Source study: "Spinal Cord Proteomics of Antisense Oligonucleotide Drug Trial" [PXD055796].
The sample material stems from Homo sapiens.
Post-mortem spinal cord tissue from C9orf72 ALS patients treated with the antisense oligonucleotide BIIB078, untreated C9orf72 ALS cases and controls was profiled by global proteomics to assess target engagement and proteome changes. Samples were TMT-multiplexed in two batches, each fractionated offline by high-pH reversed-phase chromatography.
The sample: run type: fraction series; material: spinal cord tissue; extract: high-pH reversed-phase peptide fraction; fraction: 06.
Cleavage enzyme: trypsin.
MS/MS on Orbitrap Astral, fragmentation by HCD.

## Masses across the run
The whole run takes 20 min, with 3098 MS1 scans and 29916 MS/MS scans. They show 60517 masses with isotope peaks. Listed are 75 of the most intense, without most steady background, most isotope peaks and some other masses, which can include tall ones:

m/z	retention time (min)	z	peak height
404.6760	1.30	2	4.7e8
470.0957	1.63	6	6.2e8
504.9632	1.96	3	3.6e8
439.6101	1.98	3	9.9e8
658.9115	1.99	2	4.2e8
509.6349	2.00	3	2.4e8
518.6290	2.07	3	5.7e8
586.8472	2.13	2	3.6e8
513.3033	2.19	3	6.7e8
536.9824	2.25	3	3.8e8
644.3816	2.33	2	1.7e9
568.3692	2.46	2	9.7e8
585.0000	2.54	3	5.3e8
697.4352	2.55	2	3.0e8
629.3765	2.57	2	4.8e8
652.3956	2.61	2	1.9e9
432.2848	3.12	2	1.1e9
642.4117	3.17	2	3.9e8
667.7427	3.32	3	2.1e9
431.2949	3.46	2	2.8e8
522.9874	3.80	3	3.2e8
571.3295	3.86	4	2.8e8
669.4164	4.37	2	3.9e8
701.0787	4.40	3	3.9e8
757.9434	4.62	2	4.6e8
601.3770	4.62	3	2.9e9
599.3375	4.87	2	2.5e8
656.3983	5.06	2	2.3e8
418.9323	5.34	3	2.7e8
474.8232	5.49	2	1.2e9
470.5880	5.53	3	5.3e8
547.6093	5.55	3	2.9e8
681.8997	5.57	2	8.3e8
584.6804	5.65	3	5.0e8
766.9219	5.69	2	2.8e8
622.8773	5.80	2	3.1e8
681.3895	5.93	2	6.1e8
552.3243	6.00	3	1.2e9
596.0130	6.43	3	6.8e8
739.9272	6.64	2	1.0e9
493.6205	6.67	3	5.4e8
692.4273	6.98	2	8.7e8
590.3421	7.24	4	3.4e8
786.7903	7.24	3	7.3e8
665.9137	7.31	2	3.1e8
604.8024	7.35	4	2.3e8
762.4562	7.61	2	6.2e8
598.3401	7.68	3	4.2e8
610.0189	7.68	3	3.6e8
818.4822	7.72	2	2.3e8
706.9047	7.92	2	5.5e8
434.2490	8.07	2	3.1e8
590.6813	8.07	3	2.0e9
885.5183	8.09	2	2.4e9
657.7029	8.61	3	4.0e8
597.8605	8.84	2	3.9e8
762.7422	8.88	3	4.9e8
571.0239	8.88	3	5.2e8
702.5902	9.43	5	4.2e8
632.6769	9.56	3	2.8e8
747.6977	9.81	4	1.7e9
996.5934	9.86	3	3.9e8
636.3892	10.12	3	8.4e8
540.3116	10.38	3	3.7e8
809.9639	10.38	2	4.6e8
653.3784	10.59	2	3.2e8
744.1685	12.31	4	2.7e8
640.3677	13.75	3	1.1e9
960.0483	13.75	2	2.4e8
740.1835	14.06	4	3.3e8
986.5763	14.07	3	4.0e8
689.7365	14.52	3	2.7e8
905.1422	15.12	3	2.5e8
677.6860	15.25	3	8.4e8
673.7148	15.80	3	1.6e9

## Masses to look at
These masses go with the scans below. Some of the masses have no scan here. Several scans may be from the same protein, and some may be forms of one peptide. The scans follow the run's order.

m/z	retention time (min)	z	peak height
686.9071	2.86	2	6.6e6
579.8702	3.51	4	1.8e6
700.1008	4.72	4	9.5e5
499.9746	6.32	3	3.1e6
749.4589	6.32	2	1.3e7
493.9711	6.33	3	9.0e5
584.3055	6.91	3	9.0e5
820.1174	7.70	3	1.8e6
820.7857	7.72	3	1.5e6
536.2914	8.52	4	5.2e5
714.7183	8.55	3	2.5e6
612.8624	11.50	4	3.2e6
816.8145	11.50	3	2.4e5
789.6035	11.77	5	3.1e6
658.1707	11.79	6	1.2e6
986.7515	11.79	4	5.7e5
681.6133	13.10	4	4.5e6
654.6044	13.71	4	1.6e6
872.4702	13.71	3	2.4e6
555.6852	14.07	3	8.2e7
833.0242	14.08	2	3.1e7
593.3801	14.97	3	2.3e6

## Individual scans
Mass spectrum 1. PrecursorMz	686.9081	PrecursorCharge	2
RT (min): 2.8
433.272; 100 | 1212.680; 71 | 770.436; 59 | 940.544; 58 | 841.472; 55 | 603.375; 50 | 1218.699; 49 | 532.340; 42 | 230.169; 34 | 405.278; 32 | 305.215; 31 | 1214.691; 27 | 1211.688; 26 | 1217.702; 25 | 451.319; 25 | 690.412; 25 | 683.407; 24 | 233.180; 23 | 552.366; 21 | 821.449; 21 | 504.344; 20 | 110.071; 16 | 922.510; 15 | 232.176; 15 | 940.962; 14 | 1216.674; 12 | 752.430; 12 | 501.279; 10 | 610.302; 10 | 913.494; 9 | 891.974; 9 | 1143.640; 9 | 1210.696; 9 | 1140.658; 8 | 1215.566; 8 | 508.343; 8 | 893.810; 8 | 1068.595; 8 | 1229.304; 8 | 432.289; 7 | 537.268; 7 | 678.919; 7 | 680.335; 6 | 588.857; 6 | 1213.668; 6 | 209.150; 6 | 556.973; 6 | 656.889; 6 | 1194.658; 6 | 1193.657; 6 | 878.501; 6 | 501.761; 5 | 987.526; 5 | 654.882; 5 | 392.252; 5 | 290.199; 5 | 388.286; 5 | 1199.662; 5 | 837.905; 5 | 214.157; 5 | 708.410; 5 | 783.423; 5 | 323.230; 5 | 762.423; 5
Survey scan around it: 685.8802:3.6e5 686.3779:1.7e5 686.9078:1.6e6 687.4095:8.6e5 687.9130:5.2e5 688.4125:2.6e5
Fragment assignments:
* 305.215 = tag ion
* 405.278 = a1
* 433.272 = b1
* 451.319 = y1
* 504.344 = a2
* 532.340 = b2
* 552.366 = y2
* 603.375 = b3
* 683.407 = y3
* 690.412 = b4
* 752.430 = y4-H2O
* 770.436 = y4
* 821.449 = b5
* 841.472 = y5
* 940.544 = y6
Sequences that fit: {"(tmtpro)-QVASMTK(tmtpro)": "99%"}
Source protein: Fatty acid-binding protein, heart (FABP3, P05413)

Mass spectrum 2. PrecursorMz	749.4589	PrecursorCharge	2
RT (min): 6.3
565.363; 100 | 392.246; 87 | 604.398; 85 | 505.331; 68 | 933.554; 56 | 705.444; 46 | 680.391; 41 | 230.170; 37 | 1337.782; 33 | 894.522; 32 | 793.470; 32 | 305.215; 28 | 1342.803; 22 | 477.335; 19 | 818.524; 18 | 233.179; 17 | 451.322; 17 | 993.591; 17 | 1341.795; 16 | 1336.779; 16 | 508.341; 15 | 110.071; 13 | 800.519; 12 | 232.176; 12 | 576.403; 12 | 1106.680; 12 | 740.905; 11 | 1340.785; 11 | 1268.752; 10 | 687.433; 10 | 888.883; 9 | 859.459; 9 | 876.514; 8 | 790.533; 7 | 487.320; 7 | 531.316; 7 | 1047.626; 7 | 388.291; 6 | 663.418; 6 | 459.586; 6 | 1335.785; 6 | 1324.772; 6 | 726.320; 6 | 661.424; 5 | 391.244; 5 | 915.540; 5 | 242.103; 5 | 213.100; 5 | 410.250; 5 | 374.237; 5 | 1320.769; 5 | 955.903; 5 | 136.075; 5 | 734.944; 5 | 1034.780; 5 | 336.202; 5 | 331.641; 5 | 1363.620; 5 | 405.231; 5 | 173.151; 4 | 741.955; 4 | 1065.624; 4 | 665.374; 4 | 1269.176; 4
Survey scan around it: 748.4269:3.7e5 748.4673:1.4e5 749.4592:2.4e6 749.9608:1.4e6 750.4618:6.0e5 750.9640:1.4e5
Fragment assignments:
* 305.215 = tag ion
* 392.246 = b1
* 451.322 = y1
* 477.335 = a2
* 487.320 = b2-H2O
* 505.331 = b2
* 508.341 = y2
* 565.363 = y3
* 576.403 = a3
* 604.398 = b3
* 680.391 = y4
* 687.433 = b4-H2O
* 705.444 = b4
* 790.533 = a5
* 793.470 = y5
* 800.519 = b5-H2O
* 818.524 = b5
* 876.514 = y6-H2O
* 894.522 = y6
* 915.540 = b6-H2O
* 933.554 = b6
* 993.591 = y7
* 1106.680 = y8
Sequences that fit: {"(tmtpro)-SIVTLDGGK(tmtpro)": "99%"}
Source protein: Fatty acid-binding protein, heart (FABP3, P05413)

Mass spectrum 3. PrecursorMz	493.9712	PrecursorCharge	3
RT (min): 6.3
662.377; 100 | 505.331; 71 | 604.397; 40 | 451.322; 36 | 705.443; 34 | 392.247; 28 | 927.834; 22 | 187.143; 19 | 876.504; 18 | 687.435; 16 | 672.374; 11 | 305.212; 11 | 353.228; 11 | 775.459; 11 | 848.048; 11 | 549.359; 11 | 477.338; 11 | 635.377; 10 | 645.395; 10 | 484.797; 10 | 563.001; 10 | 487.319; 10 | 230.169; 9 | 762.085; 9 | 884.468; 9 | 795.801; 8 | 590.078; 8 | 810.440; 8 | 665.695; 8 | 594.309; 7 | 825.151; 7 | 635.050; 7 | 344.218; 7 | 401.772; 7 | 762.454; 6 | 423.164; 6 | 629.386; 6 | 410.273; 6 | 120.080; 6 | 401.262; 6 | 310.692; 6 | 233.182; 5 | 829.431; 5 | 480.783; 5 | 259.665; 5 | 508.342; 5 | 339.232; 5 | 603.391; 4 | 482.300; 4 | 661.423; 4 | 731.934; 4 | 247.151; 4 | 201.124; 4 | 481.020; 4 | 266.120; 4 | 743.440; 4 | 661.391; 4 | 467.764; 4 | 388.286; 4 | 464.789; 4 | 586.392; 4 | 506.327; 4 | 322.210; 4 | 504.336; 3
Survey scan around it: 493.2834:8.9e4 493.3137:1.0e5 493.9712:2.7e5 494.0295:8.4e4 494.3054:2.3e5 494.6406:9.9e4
Relative to scan 2, this peptide measures about 18.01 Da lighter. The peaks in common include scan 2's b1, b2, b3, b4, y1 and y2. Shifted by that mass: scan 2's y4 to 662.377, y5 to 775.459, y6 to 876.504.
Fragment assignments:
* 201.124 = VT internal
* 305.212 = tag ion
* 392.247 = b1
* 451.322 = y1
* 477.338 = a2
* 487.319 = b2-H2O
* 505.331 = b2
* 508.342 = y2
* 586.392 = b3-H2O
* 604.397 = b3
* 662.377 = y4
* 687.435 = b4-H2O
* 705.443 = b4
* 775.459 = y5
* 876.504 = y6
Sequences that fit: {"(tmtpro)-SIVTLD(-h2o)GGK(tmtpro)": "90%"}
Source protein: Fatty acid-binding protein, heart (FABP3, P05413)

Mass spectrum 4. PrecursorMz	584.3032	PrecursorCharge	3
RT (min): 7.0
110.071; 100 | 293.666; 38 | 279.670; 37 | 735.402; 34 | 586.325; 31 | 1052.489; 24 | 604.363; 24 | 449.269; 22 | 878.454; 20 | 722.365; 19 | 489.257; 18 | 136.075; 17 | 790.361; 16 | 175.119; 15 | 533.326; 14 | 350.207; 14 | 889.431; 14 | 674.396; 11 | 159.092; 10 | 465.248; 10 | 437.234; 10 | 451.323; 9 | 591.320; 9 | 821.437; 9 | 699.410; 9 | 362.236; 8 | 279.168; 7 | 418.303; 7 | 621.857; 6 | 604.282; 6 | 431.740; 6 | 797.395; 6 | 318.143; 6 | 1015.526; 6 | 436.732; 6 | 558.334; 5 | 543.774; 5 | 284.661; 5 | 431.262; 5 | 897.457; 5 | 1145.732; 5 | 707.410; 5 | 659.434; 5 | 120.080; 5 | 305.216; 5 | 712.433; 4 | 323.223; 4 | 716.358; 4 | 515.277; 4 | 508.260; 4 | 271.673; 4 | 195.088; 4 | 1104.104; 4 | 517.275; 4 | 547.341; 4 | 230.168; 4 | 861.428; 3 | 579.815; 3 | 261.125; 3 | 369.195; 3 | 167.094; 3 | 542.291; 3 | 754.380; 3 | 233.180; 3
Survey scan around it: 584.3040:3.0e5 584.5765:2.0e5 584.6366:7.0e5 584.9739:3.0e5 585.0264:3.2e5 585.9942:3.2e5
Fragment assignments:
* 110.071 = imm H
* 136.075 = imm Y
* 159.092 = imm W
* 175.119 = y1
* 284.661 = b3-H2O^2
* 293.666 = b3^2
* 305.216 = tag ion
* 350.207 = b4^2
* 362.236 = b1
* 431.740 = b5^2
* 449.269 = b2
* 489.257 = y3
* 558.334 = a3
* 586.325 = b3
* 604.282 = y4
* 699.410 = b4
* 790.361 = y5
* 889.431 = y6
* 1052.489 = y7
Sequences that fit: {"(tmtpro)-GSHLYVWDWQR": "99%"}
Source protein: Methanethiol oxidase (SELENBP1, Q13228)

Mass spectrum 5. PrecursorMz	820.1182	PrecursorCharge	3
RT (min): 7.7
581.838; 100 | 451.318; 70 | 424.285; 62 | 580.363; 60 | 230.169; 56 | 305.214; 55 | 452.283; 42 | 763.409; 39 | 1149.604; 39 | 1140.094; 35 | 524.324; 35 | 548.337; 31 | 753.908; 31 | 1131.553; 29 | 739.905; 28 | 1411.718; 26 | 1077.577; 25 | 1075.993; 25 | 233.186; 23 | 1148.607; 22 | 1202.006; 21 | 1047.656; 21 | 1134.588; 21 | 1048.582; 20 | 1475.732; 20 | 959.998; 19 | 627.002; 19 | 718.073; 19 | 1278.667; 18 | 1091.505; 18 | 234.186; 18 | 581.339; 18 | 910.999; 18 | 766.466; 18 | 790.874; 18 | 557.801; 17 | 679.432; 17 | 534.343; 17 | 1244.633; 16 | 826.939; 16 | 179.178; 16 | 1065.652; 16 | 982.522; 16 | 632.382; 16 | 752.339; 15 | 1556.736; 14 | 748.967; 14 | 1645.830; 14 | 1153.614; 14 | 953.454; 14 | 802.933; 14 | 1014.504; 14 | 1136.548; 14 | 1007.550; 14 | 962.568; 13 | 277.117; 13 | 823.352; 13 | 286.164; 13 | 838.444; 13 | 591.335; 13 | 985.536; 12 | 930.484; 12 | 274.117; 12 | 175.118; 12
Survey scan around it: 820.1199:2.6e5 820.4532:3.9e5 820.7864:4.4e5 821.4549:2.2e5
Fragment assignments:
* 305.214 = tag ion
* 424.285 = a1
* 451.318 = y1
* 452.283 = b1
* 524.324 = b3^2
* 580.363 = y2
* 581.838 = b4^2
* 679.432 = y3
* 753.908 = b8^2
* 766.466 = y4
* 838.444 = b9-NH3^2
* 1047.656 = b3
* 1149.604 = y8-H2O
* 1278.667 = y9-H2O
* 1411.718 = y10
Sequences that fit: {"(tmtpro)-FYK(tmtpro)N(deam)EGGTWSVEK(tmtpro)": "98%"}
Source protein: Methanethiol oxidase (SELENBP1, Q13228)

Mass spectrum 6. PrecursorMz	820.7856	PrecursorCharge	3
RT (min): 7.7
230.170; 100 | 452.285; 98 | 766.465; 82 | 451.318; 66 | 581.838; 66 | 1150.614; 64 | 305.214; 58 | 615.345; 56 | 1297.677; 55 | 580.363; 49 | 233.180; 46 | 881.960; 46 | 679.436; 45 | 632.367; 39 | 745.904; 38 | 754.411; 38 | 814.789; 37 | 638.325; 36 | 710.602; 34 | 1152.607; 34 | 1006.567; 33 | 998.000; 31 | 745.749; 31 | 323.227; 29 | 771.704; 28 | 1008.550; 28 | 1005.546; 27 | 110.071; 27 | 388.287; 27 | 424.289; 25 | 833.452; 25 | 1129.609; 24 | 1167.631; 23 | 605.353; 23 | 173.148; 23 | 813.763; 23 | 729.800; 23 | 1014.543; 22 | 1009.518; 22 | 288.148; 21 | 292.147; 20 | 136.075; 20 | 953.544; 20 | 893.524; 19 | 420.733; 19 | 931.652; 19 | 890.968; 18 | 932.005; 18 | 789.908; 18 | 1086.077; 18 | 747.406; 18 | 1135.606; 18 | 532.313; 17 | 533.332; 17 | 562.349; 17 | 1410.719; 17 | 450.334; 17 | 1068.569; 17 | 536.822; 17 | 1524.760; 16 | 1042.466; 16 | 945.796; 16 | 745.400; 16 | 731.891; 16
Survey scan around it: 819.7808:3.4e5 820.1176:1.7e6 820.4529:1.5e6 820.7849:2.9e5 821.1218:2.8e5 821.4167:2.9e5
Fragment assignments:
* 136.075 = imm Y
* 305.214 = tag ion
* 424.289 = a1
* 451.318 = y1
* 452.285 = b1
* 562.349 = y2-H2O
* 580.363 = y2
* 581.838 = b4^2
* 615.345 = b2
* 679.436 = y3
* 745.400 = b8-NH3^2
* 745.904 = b8-NH3^2 isotope
* 766.465 = y4
* 881.960 = b10-NH3^2
* 1150.614 = y8-NH3
* 1167.631 = y8
Sequences that fit: {"(tmtpro)-FYK(tmtpro)N(deam)EGGTWSVEK(tmtpro) via the M+2 peak": "90%"}
Source protein: Methanethiol oxidase (SELENBP1, Q13228)

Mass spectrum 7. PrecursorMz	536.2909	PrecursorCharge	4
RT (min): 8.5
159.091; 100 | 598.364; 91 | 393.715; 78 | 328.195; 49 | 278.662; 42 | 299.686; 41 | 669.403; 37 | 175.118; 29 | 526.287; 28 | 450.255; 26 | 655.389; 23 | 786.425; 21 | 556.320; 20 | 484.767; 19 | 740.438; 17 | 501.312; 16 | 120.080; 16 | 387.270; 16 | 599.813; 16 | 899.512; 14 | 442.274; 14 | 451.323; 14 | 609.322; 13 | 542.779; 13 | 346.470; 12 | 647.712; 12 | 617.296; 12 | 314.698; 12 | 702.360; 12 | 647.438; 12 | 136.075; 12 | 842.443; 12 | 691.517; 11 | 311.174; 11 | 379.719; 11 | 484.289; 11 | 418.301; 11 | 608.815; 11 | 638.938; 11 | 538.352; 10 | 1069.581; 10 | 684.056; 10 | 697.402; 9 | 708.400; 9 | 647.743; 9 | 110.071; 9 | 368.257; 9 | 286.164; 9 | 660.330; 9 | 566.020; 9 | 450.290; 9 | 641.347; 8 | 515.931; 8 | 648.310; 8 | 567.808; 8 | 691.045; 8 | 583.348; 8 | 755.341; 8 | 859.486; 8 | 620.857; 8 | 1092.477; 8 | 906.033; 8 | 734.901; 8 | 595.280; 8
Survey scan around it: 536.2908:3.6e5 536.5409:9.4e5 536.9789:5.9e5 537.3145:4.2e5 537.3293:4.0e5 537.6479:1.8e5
Fragment assignments:
* 110.071 = imm H
* 159.091 = imm W
* 175.118 = y1
* 278.662 = b2^2
* 299.686 = y5^2
* 328.195 = b3^2
* 387.270 = y3
* 393.715 = b4^2
* 442.274 = b1
* 450.255 = b5^2
* 484.289 = y4-NH3
* 484.767 = b6-H2O^2
* 501.312 = y4
* 556.320 = b2
* 598.364 = y5
* 599.813 = b8-H2O^2
* 608.815 = b8^2
* 609.322 = b8^2 isotope
* 655.389 = b3
* 669.403 = y6
* 740.438 = y7
* 786.425 = b4
* 899.512 = b5
* 1069.581 = b7-H2O
Sequences that fit: {"(tmtpro)-HNVMISTEWAAPNVLR": "99%"}
Source protein: Methanethiol oxidase (SELENBP1, Q13228)

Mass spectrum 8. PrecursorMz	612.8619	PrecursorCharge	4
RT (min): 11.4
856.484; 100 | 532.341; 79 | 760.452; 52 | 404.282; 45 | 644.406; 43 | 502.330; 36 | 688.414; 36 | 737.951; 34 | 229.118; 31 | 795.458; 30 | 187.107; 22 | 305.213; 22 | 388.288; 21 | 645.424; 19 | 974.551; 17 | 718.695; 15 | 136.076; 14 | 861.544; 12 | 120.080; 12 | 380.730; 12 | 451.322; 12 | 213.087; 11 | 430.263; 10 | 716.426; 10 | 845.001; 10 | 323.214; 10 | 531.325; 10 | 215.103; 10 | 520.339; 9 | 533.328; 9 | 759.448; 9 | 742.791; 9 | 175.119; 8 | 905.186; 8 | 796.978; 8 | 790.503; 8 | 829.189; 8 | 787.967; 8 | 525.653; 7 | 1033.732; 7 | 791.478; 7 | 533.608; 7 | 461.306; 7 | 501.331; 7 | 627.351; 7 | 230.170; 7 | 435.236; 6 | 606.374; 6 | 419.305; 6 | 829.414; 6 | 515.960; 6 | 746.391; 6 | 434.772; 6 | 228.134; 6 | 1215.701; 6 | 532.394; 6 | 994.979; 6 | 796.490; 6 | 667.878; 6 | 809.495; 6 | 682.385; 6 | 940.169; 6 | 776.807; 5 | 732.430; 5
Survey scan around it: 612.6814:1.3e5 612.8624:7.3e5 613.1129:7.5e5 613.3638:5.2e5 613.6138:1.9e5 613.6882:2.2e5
Fragment assignments:
* 175.119 = y1
* 187.107 = VS internal
* 213.087 = PD internal
* 215.103 = DV internal
* 229.118 = ID internal
* 305.213 = tag ion
* 404.282 = b1
* 430.263 = y9^3
* 502.330 = SK(tmtpro)-H2O internal
* 520.339 = SK(tmtpro) internal
* 531.325 = y5
* 532.341 = b2
* 644.406 = y6
* 645.424 = b3
* 682.385 = y16^3
* 688.414 = y10^2
* 737.951 = y11^2
* 759.448 = y7
* 760.452 = b4
* 787.967 = b9-H2O^2
* 795.458 = y12^2
* 796.978 = b9^2
* 845.001 = y13^2
* 856.484 = y8
* 974.551 = b6
Sequences that fit: {"(tmtpro)-VQIDVDVSK(tmtpro)PDLTAALR": "99%"}
Source protein: Vimentin (VIM, P08670)

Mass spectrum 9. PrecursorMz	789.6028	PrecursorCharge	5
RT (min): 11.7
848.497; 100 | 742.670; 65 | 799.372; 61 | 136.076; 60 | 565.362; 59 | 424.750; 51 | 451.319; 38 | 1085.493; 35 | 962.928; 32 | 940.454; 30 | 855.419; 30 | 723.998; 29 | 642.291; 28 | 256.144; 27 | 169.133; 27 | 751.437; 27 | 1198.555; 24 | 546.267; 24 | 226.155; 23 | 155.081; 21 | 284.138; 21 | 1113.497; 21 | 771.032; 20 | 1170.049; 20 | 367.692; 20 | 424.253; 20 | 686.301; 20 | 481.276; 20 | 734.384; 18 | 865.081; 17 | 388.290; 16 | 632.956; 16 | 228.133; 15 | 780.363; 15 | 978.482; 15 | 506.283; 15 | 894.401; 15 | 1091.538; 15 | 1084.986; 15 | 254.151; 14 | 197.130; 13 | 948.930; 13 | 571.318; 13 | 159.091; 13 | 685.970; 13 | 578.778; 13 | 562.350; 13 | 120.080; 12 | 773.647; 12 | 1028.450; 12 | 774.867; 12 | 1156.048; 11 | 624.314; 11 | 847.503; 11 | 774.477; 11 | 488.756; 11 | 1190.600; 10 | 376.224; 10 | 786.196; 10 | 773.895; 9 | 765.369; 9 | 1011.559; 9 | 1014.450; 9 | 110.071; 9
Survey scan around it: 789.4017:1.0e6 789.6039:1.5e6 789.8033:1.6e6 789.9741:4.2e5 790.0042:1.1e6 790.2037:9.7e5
Fragment assignments:
* 110.071 = imm H
* 136.076 = imm Y
* 155.081 = GP internal
* 159.091 = imm W
* 169.133 = PV-CO internal
* 197.130 = PV internal
* 228.133 = LN internal
* 254.151 = GPV internal
* 256.144 = PW-CO internal
* 284.138 = PW internal
* 367.692 = b3^2
* 376.224 = y3^2
* 424.253 = PVLN internal
* 424.750 = y4^2
* 451.319 = y1
* 488.756 = b5^2
* 506.283 = y5^2
* 546.267 = b6^2
* 565.362 = y2
* 571.318 = b2
* 624.314 = b8^2
* 642.291 = b13^3
* 685.970 = b14^3
* 686.301 = b14^3 isotope
* 734.384 = b3
* 742.670 = b16^3
* 751.437 = y3
* 780.363 = b17^3
* 799.372 = b18^3
* 848.497 = y4
* 894.401 = b12^2
* 940.454 = b22^3
* 962.928 = b13^2
* 1011.559 = y5
* 1028.450 = b14^2
* 1084.986 = b15^2
* 1085.493 = b15^2 isotope
* 1091.538 = b6
* 1113.497 = b16^2
* 1170.049 = b17^2
* 1190.600 = b7
* 1198.555 = b18^2
Sequences that fit: {"(tmtpro)-HEYIEDVGEC(cam)HNHMIGIGPVLNIYPWNK(tmtpro) via the M+1 peak": "98%"}
Source protein: Trimethyllysine dioxygenase, mitochondrial (TMLHE, Q9NVH6)

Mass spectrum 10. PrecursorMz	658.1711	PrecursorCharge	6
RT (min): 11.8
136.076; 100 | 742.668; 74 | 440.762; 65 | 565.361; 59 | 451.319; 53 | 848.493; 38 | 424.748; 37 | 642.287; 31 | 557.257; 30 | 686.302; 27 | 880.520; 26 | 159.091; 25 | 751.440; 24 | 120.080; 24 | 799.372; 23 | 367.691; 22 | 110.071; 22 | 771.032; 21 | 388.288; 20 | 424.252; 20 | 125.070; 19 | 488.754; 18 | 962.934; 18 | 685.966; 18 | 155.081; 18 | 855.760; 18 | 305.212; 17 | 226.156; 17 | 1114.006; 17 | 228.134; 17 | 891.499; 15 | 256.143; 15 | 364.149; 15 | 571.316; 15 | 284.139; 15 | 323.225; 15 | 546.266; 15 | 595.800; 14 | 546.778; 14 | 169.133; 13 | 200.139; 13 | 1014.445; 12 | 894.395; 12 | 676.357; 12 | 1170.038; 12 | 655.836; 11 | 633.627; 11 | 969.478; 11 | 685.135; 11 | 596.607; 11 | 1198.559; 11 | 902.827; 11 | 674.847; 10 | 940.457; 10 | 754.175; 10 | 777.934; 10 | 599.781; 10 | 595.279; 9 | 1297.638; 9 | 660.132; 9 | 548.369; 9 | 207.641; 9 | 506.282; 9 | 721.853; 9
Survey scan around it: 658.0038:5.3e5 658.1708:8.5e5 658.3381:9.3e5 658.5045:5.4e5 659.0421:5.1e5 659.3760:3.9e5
Fragment assignments:
* 110.071 = imm H
* 136.076 = imm Y
* 155.081 = GP internal
* 159.091 = imm W
* 200.139 = LN-CO internal
* 228.134 = LN internal
* 256.143 = PW-CO internal
* 284.139 = PW internal
* 305.212 = tag ion
* 367.691 = b3^2
* 424.252 = PVLN internal
* 424.748 = y4^2
* 451.319 = y1
* 488.754 = b5^2
* 506.282 = y5^2
* 546.266 = b6^2
* 565.361 = y2
* 571.316 = b2
* 595.800 = b7^2
* 596.607 = b12^3
* 642.287 = b13^3
* 685.966 = b14^3
* 686.302 = b14^3 isotope
* 742.668 = b16^3
* 751.440 = y3
* 799.372 = b18^3
* 848.493 = y4
* 894.395 = b12^2
* 940.457 = b22^3
* 962.934 = b13^2
* 1170.038 = b17^2
* 1198.559 = b18^2
Sequences that fit: {"(tmtpro)-HEYIEDVGEC(cam)HNHMIGIGPVLNIYPWNK(tmtpro) via the M+1 peak": "98%"}
Source protein: Trimethyllysine dioxygenase, mitochondrial (TMLHE, Q9NVH6)

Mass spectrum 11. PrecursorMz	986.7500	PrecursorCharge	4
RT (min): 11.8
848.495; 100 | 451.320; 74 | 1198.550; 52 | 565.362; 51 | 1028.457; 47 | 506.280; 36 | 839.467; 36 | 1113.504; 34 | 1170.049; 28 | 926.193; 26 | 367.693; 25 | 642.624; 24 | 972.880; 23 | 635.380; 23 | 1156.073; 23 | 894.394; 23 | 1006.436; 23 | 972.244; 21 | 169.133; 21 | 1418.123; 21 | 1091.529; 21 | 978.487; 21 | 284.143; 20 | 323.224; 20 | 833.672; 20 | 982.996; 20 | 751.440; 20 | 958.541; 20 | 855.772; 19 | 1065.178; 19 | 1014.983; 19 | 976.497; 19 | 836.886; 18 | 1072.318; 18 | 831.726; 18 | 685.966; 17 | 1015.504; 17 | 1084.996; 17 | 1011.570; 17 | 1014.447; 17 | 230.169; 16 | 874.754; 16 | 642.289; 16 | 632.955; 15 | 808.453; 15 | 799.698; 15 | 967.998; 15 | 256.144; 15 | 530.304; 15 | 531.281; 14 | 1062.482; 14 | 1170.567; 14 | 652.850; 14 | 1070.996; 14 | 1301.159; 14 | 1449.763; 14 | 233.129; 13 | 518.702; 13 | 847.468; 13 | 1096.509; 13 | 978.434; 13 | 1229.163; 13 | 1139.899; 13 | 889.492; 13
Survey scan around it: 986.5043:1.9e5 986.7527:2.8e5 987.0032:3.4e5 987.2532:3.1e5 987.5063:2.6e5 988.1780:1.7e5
Fragment assignments:
* 367.693 = b3^2
* 451.320 = y1
* 506.280 = y5^2
* 565.362 = y2
* 642.289 = b13^3
* 642.624 = b13^3 isotope
* 685.966 = b14^3
* 751.440 = y3
* 831.726 = b19^3
* 847.468 = b4
* 848.495 = y4
* 894.394 = b12^2
* 976.497 = b5
* 1011.570 = y5
* 1028.457 = b14^2
* 1084.996 = b15^2
* 1091.529 = b6
* 1113.504 = b16^2
* 1170.049 = b17^2
* 1198.550 = b18^2
Sequences that fit: {"(tmtpro)-HEYIEDVGEC(cam)HNHMIGIGPVLNIYPWNK(tmtpro) via the M+1 peak": "75%", "(tmtpro)-HEYIEDVGEC(cam)HNHMIGIGPVLN(deam)IYPWNK(tmtpro)": "10%"}
The extra dalton could be deamidation or an isotope peak.
Source protein: Trimethyllysine dioxygenase, mitochondrial (TMLHE, Q9NVH6)

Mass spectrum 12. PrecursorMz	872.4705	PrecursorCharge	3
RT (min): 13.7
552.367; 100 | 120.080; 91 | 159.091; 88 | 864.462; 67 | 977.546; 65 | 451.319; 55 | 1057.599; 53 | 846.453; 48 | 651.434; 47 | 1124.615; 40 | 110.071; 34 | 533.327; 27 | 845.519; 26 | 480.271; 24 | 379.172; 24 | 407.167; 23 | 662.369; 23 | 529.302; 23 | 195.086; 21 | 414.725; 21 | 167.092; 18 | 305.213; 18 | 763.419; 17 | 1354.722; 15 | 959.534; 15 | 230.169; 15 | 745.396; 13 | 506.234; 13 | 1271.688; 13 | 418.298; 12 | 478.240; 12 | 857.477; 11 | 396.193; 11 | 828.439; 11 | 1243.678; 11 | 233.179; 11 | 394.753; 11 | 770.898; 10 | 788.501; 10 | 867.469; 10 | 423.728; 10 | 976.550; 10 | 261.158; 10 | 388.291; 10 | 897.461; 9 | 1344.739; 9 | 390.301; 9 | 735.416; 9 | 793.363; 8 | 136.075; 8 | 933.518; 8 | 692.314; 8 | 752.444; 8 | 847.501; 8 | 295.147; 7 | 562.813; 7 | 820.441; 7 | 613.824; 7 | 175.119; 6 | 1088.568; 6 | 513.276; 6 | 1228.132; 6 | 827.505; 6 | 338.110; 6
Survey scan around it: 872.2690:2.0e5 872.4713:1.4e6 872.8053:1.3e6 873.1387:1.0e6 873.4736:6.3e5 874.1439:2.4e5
Fragment assignments:
* 110.071 = imm H
* 120.080 = imm F
* 159.091 = imm W
* 167.092 = GH-CO internal
* 195.086 = GH internal
* 261.158 = LF internal
* 295.147 = FF internal
* 305.213 = tag ion
* 390.301 = a1
* 394.753 = y4^2
* 396.193 = FFT internal
* 407.167 = PDGH internal
* 418.298 = b1
* 451.319 = y1
* 506.234 = PDGHV internal
* 529.302 = y7^2
* 533.327 = b2
* 552.367 = y2
* 613.824 = y8-NH3^2
* 651.434 = y3
* 662.369 = b3
* 745.396 = b4-H2O
* 763.419 = b4
* 788.501 = y4
* 827.505 = y5-H2O
* 845.519 = y5
* 846.453 = b5-H2O
* 864.462 = b5
* 867.469 = y12-H2O^2
* 959.534 = b6-H2O
* 977.546 = b6
* 1057.599 = y7
* 1124.615 = b7
* 1243.678 = y8
* 1271.688 = b8
* 1344.739 = y9
* 1354.722 = b9-H2O
Sequences that fit: {"(tmtpro)-LDETTLFFTWPDGHVTK(tmtpro)": "99%"}
Source protein: Trimethyllysine dioxygenase, mitochondrial (TMLHE, Q9NVH6)

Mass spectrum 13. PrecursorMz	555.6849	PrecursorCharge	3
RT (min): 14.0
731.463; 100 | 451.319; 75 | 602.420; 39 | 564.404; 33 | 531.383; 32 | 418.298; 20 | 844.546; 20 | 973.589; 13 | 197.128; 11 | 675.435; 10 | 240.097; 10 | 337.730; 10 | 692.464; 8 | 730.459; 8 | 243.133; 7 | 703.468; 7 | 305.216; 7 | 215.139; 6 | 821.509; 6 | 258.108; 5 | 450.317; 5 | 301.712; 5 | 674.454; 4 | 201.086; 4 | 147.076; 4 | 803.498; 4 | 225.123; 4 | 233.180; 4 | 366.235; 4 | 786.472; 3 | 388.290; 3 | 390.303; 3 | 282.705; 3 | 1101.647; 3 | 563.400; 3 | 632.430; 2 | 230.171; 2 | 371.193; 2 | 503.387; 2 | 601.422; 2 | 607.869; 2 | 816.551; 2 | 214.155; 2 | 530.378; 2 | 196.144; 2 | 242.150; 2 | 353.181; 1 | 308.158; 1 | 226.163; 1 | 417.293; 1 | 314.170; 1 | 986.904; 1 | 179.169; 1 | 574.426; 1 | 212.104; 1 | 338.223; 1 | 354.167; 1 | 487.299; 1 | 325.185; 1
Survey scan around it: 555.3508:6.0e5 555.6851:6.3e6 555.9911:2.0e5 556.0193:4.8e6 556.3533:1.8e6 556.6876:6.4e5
Fragment assignments:
* 201.086 = AE internal
* 214.155 = QL-CO internal
* 215.139 = EL-CO internal
* 225.123 = EL-H2O internal
* 226.163 = y1^2
* 240.097 = EQ-H2O internal
* 242.150 = QL internal
* 243.133 = EL internal
* 258.108 = EQ internal
* 282.705 = y2^2
* 305.216 = tag ion
* 314.170 = LAE internal
* 338.223 = y3-NH3^2
* 353.181 = LEQ-H2O internal
* 371.193 = LEQ internal
* 390.303 = a1
* 418.298 = b1
* 451.319 = y1
* 503.387 = a2
* 531.383 = b2
* 564.404 = y2
* 574.426 = a3
* 602.420 = b3
* 674.454 = y3-H2O
* 675.435 = y3-NH3
* 692.464 = y3
* 703.468 = a4
* 731.463 = b4
* 803.498 = y4-H2O
* 816.551 = a5
* 821.509 = y4
* 844.546 = b5
* 973.589 = b6
* 1101.647 = b7
Sequences that fit: {"(tmtpro)-LLAELEQLK(tmtpro)": "99%"}
Source protein: Vimentin (VIM, P08670)

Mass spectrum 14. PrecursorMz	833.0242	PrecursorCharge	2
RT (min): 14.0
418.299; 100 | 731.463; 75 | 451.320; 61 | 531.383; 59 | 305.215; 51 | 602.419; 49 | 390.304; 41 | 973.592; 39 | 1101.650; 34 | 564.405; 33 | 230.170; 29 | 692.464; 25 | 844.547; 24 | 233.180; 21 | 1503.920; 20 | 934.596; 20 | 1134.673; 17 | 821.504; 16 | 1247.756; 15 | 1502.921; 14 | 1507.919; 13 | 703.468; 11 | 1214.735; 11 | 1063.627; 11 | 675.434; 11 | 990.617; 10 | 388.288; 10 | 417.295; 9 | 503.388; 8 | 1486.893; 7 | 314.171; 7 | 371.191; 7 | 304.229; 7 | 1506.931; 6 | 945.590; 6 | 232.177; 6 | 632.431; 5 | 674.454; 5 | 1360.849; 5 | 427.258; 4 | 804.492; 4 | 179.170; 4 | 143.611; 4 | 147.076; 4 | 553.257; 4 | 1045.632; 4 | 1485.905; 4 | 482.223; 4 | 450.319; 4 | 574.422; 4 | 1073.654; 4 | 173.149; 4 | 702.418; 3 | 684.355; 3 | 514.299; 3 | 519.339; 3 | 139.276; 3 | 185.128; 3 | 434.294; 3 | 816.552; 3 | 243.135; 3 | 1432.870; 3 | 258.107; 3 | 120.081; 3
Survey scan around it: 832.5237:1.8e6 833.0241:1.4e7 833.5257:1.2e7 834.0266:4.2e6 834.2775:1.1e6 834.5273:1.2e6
The same neutral mass as scan 13, in a different charge state and at about the same time. The peaks in common include scan 13's b4, b5, b6, b7, y1, y2, y3 and y4.
Fragment assignments:
* 185.128 = LA internal
* 243.135 = EL internal
* 258.107 = EQ internal
* 305.215 = tag ion
* 314.171 = LAE internal
* 371.191 = LEQ internal
* 390.304 = a1
* 418.299 = b1
* 427.258 = LAEL internal
* 434.294 = y1-NH3
* 451.320 = y1
* 503.388 = a2
* 531.383 = b2
* 564.405 = y2
* 574.422 = a3
* 602.419 = b3
* 674.454 = y3-H2O
* 675.434 = y3-NH3
* 692.464 = y3
* 703.468 = a4
* 731.463 = b4
* 816.552 = a5
* 821.504 = y4
* 844.547 = b5
* 934.596 = y5
* 945.590 = a6
* 973.592 = b6
* 1045.632 = y6-H2O
* 1063.627 = y6
* 1073.654 = a7
* 1101.650 = b7
* 1134.673 = y7
* 1214.735 = b8
* 1247.756 = y8
Sequences that fit: {"(tmtpro)-LLAELEQLK(tmtpro)": "99%"}
Source protein: Vimentin (VIM, P08670)

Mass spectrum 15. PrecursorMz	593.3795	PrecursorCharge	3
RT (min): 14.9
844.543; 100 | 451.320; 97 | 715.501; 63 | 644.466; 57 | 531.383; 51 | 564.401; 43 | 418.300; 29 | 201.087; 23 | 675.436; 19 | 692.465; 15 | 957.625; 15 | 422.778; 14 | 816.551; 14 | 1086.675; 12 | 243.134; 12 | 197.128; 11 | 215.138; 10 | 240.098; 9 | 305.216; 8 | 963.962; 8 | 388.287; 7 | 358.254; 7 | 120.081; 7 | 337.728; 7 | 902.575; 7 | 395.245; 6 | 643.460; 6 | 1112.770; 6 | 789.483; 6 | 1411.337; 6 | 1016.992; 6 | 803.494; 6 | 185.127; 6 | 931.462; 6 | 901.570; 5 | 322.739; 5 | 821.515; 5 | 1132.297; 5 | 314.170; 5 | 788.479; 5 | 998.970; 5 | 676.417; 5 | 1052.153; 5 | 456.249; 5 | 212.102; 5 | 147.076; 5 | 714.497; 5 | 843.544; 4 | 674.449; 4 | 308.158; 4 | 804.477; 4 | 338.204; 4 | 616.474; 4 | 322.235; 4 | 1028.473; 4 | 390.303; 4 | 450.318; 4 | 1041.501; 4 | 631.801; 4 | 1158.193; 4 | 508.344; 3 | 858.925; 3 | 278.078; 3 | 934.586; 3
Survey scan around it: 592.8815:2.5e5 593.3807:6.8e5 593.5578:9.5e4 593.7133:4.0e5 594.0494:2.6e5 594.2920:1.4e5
Relative to scan 14, the neutral mass is about 113.08 Da heavier. Shared peaks include that scan's b1, b2, y1, y2, y3, y4 and y5. Shifted by that mass: that scan's b3 to 715.501 (b4 here), b4 to 844.543 (b5 here), b5 to 957.625 (b6 here), b6 to 1086.675 (b7 here).
Fragment assignments:
* 185.127 = LA internal
* 201.087 = AE internal
* 215.138 = EL-CO internal
* 243.134 = EL internal
* 305.216 = tag ion
* 314.170 = LAE internal
* 390.303 = a1
* 418.300 = b1
* 451.320 = y1
* 531.383 = b2
* 564.401 = y2
* 616.474 = a3
* 644.466 = b3
* 674.449 = y3-H2O
* 675.436 = y3-NH3
* 692.465 = y3
* 715.501 = b4
* 803.494 = y4-H2O
* 804.477 = y4-NH3
* 816.551 = a5
* 821.515 = y4
* 844.543 = b5
* 934.586 = y5
* 957.625 = b6
* 1086.675 = b7
Sequences that fit: {"(tmtpro)-ILLAELEQLK(tmtpro)": "99%"}
Source protein: Vimentin (VIM, P08670)

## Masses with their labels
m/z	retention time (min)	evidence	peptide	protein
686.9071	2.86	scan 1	(tmtpro)-QVASMTK(tmtpro)	FABP3
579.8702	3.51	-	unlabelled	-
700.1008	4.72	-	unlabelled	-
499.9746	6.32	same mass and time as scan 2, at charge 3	(tmtpro)-SIVTLDGGK(tmtpro)	FABP3
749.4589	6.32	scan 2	(tmtpro)-SIVTLDGGK(tmtpro)	FABP3
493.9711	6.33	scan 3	(tmtpro)-SIVTLD(-h2o)GGK(tmtpro)	FABP3
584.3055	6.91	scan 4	(tmtpro)-GSHLYVWDWQR	SELENBP1
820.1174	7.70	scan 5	(tmtpro)-FYK(tmtpro)N(deam)EGGTWSVEK(tmtpro)	SELENBP1
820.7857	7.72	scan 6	(tmtpro)-FYK(tmtpro)N(deam)EGGTWSVEK(tmtpro) via the M+2 peak	SELENBP1
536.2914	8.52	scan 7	(tmtpro)-HNVMISTEWAAPNVLR	SELENBP1
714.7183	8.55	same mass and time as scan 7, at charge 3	(tmtpro)-HNVMISTEWAAPNVLR	SELENBP1
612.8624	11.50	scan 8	(tmtpro)-VQIDVDVSK(tmtpro)PDLTAALR	VIM
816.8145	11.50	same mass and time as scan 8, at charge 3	(tmtpro)-VQIDVDVSK(tmtpro)PDLTAALR	VIM
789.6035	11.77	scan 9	(tmtpro)-HEYIEDVGEC(cam)HNHMIGIGPVLNIYPWNK(tmtpro) via the M+1 peak	TMLHE
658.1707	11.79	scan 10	(tmtpro)-HEYIEDVGEC(cam)HNHMIGIGPVLNIYPWNK(tmtpro) via the M+1 peak	TMLHE
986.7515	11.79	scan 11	(tmtpro)-HEYIEDVGEC(cam)HNHMIGIGPVLNIYPWNK(tmtpro) via the M+1 peak (uncertain)	TMLHE
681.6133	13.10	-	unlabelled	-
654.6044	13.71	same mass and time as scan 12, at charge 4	(tmtpro)-LDETTLFFTWPDGHVTK(tmtpro)	TMLHE
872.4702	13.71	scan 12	(tmtpro)-LDETTLFFTWPDGHVTK(tmtpro)	TMLHE
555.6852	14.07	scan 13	(tmtpro)-LLAELEQLK(tmtpro)	VIM
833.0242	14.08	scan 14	(tmtpro)-LLAELEQLK(tmtpro)	VIM
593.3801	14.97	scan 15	(tmtpro)-ILLAELEQLK(tmtpro)	VIM

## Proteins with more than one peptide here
- Scans 1, 2 and 3: 2 peptides of Fatty acid-binding protein, heart (FABP3, P05413). These scans cover residues 32-38 and 83-91 of its 133 residues.
- Scans 4, 5, 6 and 7: 3 peptides of Methanethiol oxidase (SELENBP1, Q13228). These scans cover residues 196-211, 225-235 and 277-289 of its 472 residues.
- Scans 8, 13, 14 and 15: 3 peptides of Vimentin (VIM, P08670). These scans cover residues 130-139 and 254-270 of its 466 residues.
- Scans 9, 10, 11 and 12: 2 peptides of Trimethyllysine dioxygenase, mitochondrial (TMLHE, Q9NVH6). These scans cover residues 111-127 and 299-326 of its 421 residues.